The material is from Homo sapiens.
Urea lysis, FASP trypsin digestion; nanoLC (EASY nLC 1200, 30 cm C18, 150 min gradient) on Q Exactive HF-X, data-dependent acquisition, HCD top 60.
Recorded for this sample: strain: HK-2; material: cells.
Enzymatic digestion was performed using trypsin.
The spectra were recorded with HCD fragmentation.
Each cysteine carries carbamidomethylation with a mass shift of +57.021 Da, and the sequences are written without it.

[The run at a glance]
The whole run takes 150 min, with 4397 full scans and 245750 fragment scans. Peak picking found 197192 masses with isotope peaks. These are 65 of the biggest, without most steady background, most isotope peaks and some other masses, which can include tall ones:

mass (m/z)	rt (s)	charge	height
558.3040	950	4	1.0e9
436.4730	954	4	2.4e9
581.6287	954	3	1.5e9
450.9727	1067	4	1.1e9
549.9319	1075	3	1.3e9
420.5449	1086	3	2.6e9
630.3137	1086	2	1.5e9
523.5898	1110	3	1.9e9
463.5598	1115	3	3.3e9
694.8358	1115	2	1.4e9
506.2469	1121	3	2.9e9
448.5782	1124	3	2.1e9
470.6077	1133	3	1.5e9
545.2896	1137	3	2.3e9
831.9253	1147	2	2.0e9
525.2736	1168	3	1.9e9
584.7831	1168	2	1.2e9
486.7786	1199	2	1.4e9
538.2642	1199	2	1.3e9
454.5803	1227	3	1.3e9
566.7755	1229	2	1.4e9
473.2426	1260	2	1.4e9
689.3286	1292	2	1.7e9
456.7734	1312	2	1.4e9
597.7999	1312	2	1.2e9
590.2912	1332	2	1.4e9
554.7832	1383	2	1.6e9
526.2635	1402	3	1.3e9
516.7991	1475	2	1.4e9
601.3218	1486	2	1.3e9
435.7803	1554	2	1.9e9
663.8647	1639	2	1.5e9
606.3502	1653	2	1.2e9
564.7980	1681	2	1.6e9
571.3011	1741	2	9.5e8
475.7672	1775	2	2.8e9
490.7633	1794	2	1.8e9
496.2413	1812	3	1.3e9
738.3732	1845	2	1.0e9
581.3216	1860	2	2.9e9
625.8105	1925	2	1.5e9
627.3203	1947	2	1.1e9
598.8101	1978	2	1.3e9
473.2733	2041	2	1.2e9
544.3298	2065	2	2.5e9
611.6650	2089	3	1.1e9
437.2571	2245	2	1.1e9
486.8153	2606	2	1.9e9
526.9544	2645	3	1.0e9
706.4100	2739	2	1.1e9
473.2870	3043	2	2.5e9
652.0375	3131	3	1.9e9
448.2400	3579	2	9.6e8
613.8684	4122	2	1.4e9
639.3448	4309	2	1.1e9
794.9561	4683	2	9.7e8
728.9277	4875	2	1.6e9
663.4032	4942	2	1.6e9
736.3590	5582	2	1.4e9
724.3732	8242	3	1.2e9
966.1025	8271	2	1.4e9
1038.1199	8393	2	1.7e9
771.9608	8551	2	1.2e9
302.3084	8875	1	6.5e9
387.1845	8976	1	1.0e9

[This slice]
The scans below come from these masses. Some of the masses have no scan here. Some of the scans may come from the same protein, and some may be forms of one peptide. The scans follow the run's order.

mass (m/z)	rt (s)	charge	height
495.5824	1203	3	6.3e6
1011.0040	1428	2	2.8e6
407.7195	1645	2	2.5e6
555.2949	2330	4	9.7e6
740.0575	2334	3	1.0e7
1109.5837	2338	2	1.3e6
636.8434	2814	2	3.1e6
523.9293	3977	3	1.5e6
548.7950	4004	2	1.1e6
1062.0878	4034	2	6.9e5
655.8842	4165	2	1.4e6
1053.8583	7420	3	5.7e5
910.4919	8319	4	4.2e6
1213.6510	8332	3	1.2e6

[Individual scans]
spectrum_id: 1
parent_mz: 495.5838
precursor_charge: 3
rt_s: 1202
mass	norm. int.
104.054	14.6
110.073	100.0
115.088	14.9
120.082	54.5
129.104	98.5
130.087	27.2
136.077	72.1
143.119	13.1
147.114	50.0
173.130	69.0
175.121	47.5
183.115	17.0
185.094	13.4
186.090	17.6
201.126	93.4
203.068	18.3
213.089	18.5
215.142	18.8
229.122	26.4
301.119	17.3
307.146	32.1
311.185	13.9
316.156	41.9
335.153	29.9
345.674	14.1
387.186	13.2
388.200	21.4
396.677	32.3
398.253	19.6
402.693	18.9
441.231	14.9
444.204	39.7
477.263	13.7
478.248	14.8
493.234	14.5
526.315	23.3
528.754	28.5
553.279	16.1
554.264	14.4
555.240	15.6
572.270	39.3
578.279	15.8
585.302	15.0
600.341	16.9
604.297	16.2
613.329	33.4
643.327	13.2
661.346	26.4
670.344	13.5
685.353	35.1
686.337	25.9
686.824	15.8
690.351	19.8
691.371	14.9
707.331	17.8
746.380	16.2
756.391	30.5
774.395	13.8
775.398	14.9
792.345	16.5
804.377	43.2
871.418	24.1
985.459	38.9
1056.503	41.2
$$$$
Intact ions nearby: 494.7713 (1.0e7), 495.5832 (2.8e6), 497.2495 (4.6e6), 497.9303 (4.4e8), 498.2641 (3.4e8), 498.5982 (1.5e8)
Leading candidate: ISDIANDALQHCK (confident)
Protein: Transcription initiation factor TFIID subunit 10 (TAF10, Q12962)
Annotation:
110.07 → H immonium
129.10 → y1-H2O
130.09 → y1-NH3
147.11 → y1
173.13 → a2
183.12 → b2-H2O
186.09 → int. AN
201.13 → b2
203.07 → int. SD
229.12 → int. DI
301.12 → int. AND
307.15 → y2
316.16 → b3
444.20 → y3
493.23 → y8²⁺
528.75 → y9²⁺
555.24 → y4-NH3
572.27 → y4
585.30 → y10²⁺
685.35 → y5
756.39 → y6
871.42 → y7
985.46 → y8
1056.50 → y9

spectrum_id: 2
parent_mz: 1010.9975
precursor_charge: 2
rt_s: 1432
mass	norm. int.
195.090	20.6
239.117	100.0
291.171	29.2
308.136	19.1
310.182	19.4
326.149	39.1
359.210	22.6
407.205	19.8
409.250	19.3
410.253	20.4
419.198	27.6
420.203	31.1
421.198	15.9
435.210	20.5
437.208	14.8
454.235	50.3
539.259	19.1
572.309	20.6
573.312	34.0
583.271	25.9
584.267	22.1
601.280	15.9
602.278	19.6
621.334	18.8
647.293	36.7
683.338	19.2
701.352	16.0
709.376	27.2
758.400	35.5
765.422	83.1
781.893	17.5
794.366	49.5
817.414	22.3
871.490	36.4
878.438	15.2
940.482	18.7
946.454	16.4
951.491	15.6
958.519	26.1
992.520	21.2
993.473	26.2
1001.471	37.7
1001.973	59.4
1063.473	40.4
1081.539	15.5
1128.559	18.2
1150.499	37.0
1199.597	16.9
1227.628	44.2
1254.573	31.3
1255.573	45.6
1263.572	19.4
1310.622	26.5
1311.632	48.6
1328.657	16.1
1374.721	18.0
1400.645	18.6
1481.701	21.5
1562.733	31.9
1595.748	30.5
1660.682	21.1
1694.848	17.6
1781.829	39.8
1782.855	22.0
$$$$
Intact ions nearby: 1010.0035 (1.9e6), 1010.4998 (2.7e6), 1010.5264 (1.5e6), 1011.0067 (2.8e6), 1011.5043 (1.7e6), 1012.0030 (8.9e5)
Leading candidate: IQLEHHISPGDFPDCQK (fairly confident)
Protein: EH domain-containing protein 2 (EHD2, Q9NZN4)
Annotation:
435.21 → y3
621.33 → b5
647.29 → y5
758.40 → b6
794.37 → y6
871.49 → b7
958.52 → b8
1001.97 → precursor-H2O²⁺
1063.47 → y9
1150.50 → y10
1227.63 → b11
1263.57 → y11
1374.72 → b12
1400.65 → y12

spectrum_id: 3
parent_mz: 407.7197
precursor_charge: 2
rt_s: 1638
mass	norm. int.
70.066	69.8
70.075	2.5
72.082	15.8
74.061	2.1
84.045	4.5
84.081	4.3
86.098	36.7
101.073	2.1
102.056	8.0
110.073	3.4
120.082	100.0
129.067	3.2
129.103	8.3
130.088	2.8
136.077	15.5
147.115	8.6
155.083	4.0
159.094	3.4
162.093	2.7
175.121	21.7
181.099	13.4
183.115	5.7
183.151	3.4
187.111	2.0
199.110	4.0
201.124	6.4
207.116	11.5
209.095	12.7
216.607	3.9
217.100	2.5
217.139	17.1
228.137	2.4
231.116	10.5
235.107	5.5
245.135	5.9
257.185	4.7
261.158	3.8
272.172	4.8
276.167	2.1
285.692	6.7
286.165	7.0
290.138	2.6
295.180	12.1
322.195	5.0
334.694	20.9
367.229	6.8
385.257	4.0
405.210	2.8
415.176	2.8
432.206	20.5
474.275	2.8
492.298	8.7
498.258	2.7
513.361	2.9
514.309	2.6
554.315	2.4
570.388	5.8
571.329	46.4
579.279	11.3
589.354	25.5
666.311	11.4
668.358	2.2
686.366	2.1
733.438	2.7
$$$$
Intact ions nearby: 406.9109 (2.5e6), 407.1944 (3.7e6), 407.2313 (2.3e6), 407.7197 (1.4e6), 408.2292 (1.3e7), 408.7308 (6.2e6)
Leading candidate: AGDWLPR (tentative)
Protein: Alpha-1,3/1,6-mannosyltransferase ALG2 (ALG2, Q9H553), if the peptide is right
Annotation:
70.07 → P immonium
86.10 → L/I immonium
101.07 → a2
129.07 → b2
159.09 → W immonium
175.12 → y1
272.17 → y2
385.26 → y3
554.32 → y4-NH3
668.36 → y5-H2O
686.37 → y5

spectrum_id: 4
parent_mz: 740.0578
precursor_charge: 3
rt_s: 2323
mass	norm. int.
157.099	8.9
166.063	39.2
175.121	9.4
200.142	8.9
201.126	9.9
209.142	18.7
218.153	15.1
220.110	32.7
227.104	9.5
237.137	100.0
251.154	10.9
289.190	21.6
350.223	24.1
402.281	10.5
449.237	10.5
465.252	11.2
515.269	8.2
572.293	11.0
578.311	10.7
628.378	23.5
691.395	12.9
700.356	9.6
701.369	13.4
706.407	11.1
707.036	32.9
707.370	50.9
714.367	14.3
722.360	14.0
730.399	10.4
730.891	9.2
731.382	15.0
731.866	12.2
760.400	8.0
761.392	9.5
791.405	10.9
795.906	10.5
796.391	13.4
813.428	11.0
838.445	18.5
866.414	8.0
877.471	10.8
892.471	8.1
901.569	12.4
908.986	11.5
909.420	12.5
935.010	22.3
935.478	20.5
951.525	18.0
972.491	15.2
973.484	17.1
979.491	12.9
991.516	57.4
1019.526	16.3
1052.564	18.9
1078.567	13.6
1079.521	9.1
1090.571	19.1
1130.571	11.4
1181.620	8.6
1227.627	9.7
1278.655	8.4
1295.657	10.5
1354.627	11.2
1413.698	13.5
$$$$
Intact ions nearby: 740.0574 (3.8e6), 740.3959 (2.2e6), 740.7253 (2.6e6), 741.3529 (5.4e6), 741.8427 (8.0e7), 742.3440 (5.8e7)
Leading candidate: VHLDIQVGEHANNYPEIAAK (confident)
Protein: Transmembrane emp24 domain-containing protein 4 (TMED4, Q7Z7H5)
Annotation:
200.14 → y2-H2O
201.13 → y2-NH3
209.14 → a2
218.15 → y2
237.14 → b2
289.19 → y3
350.22 → b3
402.28 → y4
465.25 → b4
628.38 → y6
706.41 → b6
707.04 → y19³⁺
707.37 → y19³⁺+i
714.37 → b13²⁺
795.91 → b14²⁺
877.47 → y16²⁺
991.52 → b9
1019.53 → y9
1090.57 → y10
1181.62 → b11-H2O
1227.63 → y11
1295.66 → b12-H2O
1413.70 → y13

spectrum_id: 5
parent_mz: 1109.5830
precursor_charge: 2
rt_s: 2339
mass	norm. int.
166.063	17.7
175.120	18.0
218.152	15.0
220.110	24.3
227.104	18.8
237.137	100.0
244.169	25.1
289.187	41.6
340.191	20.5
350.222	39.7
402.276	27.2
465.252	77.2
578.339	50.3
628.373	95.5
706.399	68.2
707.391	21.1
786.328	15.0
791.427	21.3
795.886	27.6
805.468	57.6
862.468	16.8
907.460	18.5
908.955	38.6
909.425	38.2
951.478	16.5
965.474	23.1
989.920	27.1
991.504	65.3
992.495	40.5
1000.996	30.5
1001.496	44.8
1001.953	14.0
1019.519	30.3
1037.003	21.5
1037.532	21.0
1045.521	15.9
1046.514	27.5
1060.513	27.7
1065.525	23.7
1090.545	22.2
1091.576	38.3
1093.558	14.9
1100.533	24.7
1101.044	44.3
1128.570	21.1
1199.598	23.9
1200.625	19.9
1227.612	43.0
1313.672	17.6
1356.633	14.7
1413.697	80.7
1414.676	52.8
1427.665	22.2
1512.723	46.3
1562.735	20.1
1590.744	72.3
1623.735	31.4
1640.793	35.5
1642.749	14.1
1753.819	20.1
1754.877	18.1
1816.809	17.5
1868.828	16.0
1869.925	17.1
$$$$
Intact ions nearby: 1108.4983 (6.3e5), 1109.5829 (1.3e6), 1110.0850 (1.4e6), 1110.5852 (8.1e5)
Same neutral mass as scan 4, in a different charge state and at about the same time. The peaks in common include scan 4's b9, y2, y3, y4, y6, y9, y11 and y13.
Leading candidate: VHLDIQVGEHANNYPEIAAK (confident)
Protein: Transmembrane emp24 domain-containing protein 4 (TMED4, Q7Z7H5)
Annotation:
218.15 → y2
227.10 → int. PE
237.14 → b2
289.19 → y3
350.22 → b3
402.28 → y4
465.25 → b4
578.34 → b5
628.37 → y6
706.40 → b6
791.43 → y7
795.89 → b14²⁺
805.47 → b7
862.47 → b8
965.47 → b17²⁺
991.50 → b9
992.50 → b18-NH3²⁺
1001.00 → b18²⁺
1001.50 → y9-H2O
1019.52 → y9
1090.55 → y10
1101.04 → precursor-NH3²⁺
1128.57 → b10
1199.60 → b11
1227.61 → y11
1313.67 → b12
1356.63 → y12
1413.70 → y13
1512.72 → y14
1590.74 → b14
1640.79 → y15

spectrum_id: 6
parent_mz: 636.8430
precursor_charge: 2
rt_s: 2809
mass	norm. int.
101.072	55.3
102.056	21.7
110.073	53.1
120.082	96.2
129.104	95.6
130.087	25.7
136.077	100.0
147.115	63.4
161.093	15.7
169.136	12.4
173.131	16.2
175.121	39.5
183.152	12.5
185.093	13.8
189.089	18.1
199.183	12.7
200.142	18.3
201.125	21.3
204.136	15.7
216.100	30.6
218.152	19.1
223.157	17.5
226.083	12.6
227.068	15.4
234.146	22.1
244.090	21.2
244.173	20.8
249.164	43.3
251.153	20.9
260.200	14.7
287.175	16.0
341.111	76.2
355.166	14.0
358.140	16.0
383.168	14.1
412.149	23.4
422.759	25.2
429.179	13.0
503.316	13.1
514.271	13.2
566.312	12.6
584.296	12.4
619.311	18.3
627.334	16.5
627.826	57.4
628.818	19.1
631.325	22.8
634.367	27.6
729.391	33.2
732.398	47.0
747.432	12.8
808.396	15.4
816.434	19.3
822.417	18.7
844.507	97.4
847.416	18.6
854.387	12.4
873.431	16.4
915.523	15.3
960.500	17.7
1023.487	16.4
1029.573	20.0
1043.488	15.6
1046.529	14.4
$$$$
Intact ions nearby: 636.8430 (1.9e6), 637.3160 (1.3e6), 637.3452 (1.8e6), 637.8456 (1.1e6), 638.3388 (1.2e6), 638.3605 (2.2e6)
Leading candidate: QDNAPLMTALAK (confident)
Protein: Signal recognition particle receptor subunit alpha (SRPRA, P08240)
Annotation:
101.07 → a1
129.10 → y1-H2O
130.09 → y1-NH3
147.12 → y1
200.14 → y2-H2O
201.13 → y2-NH3
216.10 → a2
218.15 → y2
226.08 → b2-H2O
227.07 → b2-NH3
244.09 → b2
341.11 → b3-NH3
358.14 → b3
412.15 → b4-NH3
422.76 → y8²⁺
429.18 → b4
503.32 → y5
514.27 → int. PLMTA
627.83 → precursor-H2O²⁺
634.37 → y6
747.43 → y7
844.51 → y8
854.39 → b8-NH3
915.52 → y9
1029.57 → y10

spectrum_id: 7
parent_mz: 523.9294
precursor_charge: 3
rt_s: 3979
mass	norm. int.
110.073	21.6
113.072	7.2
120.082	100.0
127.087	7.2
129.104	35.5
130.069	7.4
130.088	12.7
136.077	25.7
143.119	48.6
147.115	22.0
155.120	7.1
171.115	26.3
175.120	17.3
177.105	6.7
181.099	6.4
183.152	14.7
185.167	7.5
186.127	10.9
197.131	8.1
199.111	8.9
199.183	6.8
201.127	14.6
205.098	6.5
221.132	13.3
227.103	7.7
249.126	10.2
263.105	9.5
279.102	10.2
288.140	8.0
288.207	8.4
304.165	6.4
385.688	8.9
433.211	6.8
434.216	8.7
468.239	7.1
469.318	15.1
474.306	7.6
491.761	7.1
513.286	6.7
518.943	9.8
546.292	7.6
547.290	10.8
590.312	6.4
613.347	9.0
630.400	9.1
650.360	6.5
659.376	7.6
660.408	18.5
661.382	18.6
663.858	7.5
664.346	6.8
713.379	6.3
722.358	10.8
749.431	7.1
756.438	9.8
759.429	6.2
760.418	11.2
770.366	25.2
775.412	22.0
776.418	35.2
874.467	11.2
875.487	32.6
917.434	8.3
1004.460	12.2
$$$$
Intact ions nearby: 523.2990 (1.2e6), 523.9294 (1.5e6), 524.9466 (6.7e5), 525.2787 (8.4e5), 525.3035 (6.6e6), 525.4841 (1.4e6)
Leading candidate: LGFTFSFPCHQTK (confident)
Protein: Hexokinase-2 (HK2, P52789)
Annotation:
110.07 → H immonium
120.08 → F immonium
129.10 → y1-H2O
130.09 → y1-NH3
143.12 → a2
147.12 → y1
171.12 → b2
385.69 → y6²⁺
513.29 → y4
770.37 → y6
917.43 → y7
1004.46 → y8

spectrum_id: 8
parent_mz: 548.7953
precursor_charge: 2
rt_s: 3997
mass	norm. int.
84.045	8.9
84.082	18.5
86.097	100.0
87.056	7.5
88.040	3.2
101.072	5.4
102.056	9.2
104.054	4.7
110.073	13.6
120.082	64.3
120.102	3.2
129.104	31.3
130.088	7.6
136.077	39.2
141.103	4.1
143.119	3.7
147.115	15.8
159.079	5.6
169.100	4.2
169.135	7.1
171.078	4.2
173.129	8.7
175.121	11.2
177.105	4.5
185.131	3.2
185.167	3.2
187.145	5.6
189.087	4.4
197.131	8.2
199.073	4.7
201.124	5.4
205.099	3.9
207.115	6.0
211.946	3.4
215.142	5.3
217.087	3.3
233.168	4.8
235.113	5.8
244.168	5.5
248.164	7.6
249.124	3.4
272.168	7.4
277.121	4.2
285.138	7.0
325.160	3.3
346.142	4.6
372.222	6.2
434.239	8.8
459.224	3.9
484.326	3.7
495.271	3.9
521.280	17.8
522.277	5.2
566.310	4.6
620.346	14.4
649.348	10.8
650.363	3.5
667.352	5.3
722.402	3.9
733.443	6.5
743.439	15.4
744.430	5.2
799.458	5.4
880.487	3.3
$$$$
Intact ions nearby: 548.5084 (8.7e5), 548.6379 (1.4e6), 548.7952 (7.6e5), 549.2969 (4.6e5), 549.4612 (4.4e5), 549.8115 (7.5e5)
Leading candidate: ESFLVSWTK (confident)
Protein: Hexokinase-2 (HK2, P52789)
Annotation:
84.05 → E-H2O immonium
84.08 → K-NH3 immonium
86.10 → L/I immonium
102.06 → a1
120.08 → F immonium
129.10 → y1-H2O
130.09 → y1-NH3
147.12 → y1
189.09 → a2
199.07 → b2-H2O
217.09 → b2
248.16 → y2
346.14 → b3-H2O
434.24 → y3
459.22 → b4-H2O
521.28 → y4
620.35 → y5
733.44 → y6
880.49 → y7

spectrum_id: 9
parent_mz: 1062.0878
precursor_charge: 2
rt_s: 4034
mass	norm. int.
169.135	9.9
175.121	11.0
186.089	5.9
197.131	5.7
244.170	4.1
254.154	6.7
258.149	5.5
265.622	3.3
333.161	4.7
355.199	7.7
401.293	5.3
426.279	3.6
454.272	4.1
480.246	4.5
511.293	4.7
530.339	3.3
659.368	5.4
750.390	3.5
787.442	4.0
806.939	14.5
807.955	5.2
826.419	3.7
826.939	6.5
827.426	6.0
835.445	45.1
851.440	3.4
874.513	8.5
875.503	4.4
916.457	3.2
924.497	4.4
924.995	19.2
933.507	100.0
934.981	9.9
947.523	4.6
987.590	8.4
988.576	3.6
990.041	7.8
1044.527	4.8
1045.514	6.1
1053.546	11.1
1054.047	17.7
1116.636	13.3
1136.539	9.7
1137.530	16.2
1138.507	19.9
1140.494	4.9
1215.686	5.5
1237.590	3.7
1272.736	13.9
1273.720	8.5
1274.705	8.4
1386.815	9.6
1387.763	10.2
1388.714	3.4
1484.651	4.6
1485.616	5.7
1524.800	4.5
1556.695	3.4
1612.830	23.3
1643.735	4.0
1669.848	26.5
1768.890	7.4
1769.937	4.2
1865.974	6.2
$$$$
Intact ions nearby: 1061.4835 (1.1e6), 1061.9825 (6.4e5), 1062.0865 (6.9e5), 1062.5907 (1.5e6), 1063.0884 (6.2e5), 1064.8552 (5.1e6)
Leading candidate: SGLPVGPENGVELSKEELIR (confident)
Protein: Signal recognition particle receptor subunit alpha (SRPRA, P08240)
Annotation:
169.14 → int. PV-CO
175.12 → y1
197.13 → int. PV
254.15 → int. PVG
258.15 → b3
355.20 → b4
401.29 → y3
454.27 → b5
480.25 → int. PVGPE
511.29 → b6
530.34 → y4
659.37 → y5
806.94 → y14²⁺
826.94 → y15-NH3²⁺
835.45 → y15²⁺
851.44 → b9
874.51 → y7
924.50 → y17-H2O²⁺
925.00 → y17-NH3²⁺
933.51 → y17²⁺
987.59 → y8
990.04 → y18²⁺
1053.55 → precursor-NH3²⁺
1054.05 → precursor-NH3²⁺+i
1116.64 → y9
1136.54 → b12
1215.69 → y10
1272.74 → y11
1612.83 → y14
1669.85 → y15
1865.97 → y17

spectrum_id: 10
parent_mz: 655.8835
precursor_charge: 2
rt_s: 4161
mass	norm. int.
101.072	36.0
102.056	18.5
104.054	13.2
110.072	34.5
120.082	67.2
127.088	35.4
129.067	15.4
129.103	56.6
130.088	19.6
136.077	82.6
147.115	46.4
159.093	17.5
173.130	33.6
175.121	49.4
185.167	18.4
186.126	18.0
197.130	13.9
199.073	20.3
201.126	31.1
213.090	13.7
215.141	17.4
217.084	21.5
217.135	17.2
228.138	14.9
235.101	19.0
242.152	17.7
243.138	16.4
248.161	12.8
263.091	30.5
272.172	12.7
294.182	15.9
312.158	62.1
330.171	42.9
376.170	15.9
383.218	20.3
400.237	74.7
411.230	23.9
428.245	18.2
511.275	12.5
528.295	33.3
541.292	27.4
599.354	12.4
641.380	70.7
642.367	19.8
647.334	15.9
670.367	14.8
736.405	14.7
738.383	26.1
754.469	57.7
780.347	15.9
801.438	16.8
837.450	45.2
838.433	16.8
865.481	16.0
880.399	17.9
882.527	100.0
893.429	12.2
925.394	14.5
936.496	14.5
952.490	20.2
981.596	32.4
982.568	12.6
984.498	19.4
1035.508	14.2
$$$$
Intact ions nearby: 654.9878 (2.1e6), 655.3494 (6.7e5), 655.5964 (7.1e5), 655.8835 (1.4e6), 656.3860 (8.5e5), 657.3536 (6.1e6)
Leading candidate: ESLVQILQPQR (confident)
Protein: Signal recognition particle receptor subunit alpha (SRPRA, P08240)
Annotation:
101.07 → Q immonium
102.06 → a1
175.12 → y1
199.07 → b2-H2O
217.08 → b2
312.16 → b3-H2O
330.17 → b3
400.24 → y3
411.23 → b4-H2O
528.30 → y4
641.38 → y5
754.47 → y6
882.53 → y7
981.60 → y8

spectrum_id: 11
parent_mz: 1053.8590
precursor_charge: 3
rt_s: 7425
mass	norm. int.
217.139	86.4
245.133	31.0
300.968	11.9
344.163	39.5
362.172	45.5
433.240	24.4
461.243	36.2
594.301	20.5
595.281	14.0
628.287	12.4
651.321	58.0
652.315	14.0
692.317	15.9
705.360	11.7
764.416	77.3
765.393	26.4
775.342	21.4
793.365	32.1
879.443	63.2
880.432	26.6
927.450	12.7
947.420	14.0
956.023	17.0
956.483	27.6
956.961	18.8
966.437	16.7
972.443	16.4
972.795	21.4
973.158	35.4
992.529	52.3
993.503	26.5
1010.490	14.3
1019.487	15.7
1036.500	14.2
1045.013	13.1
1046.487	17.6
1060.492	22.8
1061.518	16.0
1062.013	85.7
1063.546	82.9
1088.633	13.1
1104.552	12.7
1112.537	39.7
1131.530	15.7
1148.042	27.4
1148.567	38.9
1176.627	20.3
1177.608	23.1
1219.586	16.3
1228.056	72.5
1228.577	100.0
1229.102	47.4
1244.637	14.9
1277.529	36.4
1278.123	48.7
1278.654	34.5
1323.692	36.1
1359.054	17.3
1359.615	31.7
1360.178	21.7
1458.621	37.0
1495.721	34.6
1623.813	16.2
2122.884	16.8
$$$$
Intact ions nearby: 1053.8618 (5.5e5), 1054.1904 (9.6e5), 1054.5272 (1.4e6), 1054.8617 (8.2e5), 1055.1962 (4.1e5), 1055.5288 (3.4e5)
Leading candidate: MLPTYVCATPDGTEKGDFLALDLGGTNFR (fairly confident)
Protein: Hexokinase-2 (HK2, P52789)
Annotation:
217.14 → a2
245.13 → b2
362.17 → int. PTY
594.30 → y5
651.32 → y6
705.36 → b6
764.42 → y7
879.44 → y8
992.53 → y9
1019.49 → b9-H2O
1062.01 → y20²⁺
1063.55 → y10
1112.54 → y21²⁺
1176.63 → y11
1219.59 → y23-NH3²⁺
1323.69 → y12

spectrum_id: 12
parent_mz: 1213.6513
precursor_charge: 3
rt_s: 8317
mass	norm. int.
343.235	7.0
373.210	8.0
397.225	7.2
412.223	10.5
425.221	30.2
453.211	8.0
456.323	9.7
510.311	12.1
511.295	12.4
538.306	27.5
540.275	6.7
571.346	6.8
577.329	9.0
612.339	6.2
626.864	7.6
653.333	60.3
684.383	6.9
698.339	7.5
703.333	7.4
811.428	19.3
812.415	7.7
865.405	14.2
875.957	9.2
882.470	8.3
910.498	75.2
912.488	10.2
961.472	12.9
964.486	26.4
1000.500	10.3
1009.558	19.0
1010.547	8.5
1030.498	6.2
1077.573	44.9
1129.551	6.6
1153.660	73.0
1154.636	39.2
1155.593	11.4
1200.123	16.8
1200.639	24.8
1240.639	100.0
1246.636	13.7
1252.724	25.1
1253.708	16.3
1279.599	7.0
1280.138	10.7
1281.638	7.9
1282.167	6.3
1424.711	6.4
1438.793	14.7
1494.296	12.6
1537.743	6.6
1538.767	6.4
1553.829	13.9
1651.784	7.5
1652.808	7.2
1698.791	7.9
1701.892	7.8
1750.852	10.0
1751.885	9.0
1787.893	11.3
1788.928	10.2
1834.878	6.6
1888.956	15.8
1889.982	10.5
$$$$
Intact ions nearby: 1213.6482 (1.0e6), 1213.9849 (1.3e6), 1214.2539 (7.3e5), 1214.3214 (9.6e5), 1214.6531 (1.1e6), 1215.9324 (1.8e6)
Leading candidate: SLSHIDPDVLYPSLNVTSFDSVVPEKLDDLVPK (confident)
Protein: Alpha-1,3/1,6-mannosyltransferase ALG2 (ALG2, Q9H553)
Annotation:
343.24 → y3
412.22 → int. PSLN
425.22 → b4
453.21 → int. SHID
456.32 → y4
538.31 → b5
571.35 → y5
577.33 → y10²⁺
612.34 → int. PSLNVT
626.86 → y11²⁺
653.33 → b6
698.34 → int. PEKLDD
865.41 → b8
875.96 → b16²⁺
961.47 → b18-NH3²⁺
964.49 → b9
1077.57 → b10
1153.66 → y10
1200.12 → y22²⁺
1240.64 → b11
1252.72 → y11
1424.71 → b13
1438.79 → y13
1553.83 → y14
1888.96 → y17

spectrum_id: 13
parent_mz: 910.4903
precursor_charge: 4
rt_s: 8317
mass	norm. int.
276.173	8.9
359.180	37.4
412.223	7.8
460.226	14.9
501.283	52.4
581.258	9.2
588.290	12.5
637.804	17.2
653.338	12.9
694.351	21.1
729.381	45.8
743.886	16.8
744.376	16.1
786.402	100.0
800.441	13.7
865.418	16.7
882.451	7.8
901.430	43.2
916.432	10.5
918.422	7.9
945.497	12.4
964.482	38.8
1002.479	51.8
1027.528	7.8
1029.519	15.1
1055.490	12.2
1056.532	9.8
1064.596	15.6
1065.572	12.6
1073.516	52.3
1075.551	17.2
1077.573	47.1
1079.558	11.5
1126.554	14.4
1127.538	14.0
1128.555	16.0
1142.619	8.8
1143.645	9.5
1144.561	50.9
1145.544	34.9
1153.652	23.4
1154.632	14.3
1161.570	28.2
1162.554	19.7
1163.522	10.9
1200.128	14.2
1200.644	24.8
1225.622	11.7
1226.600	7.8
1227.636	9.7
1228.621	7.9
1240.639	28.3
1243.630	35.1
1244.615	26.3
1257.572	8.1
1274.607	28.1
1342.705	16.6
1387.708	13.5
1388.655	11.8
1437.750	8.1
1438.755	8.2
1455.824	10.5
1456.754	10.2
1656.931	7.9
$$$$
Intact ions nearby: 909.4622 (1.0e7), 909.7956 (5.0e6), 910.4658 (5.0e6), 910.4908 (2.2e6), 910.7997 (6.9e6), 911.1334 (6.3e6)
Same neutral mass as scan 12, in a different charge state and at about the same time. Recurring here: that scan's b6, b8, b9, b10, b11, y10 and y22²⁺.
Leading candidate: SLSHIDPDVLYPSLNVTSFDSVVPEKLDDLVPK (tentative)
Protein: Alpha-1,3/1,6-mannosyltransferase ALG2 (ALG2, Q9H553), if the peptide is right
Annotation:
412.22 → int. PSLN
653.34 → b6
800.44 → y22³⁺
865.42 → b8
964.48 → b9
1077.57 → b10
1142.62 → y21-H2O²⁺
1144.56 → b21²⁺
1153.65 → y10
1200.13 → y22²⁺
1240.64 → b11
1243.63 → b23²⁺

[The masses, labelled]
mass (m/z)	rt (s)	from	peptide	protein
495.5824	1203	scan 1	ISDIANDALQHCK	TAF10
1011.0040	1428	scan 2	IQLEHHISPGDFPDCQK	EHD2
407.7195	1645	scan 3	AGDWLPR (uncertain)	ALG2, if the peptide is right
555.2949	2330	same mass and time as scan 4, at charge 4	VHLDIQVGEHANNYPEIAAK	TMED4
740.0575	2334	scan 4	VHLDIQVGEHANNYPEIAAK	TMED4
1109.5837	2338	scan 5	VHLDIQVGEHANNYPEIAAK	TMED4
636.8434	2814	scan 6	QDNAPLMTALAK	SRPRA
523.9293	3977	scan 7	LGFTFSFPCHQTK	HK2
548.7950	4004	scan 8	ESFLVSWTK	HK2
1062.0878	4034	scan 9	SGLPVGPENGVELSKEELIR	SRPRA
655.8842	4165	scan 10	ESLVQILQPQR	SRPRA
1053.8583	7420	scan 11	MLPTYVCATPDGTEKGDFLALDLGGTNFR	HK2
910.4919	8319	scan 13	SLSHIDPDVLYPSLNVTSFDSVVPEKLDDLVPK (uncertain)	ALG2, if the peptide is right
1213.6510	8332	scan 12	SLSHIDPDVLYPSLNVTSFDSVVPEKLDDLVPK	ALG2

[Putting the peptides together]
- Scans 6, 9 and 10: 3 peptides of Signal recognition particle receptor subunit alpha (SRPRA, P08240). These scans cover residues 192-211, 391-401 and 526-537 of its 638 residues.
- Scans 7, 8 and 11: 3 peptides of Hexokinase-2 (HK2, P52789). These scans cover residues 150-162, 165-173 and 511-539 of its 917 residues.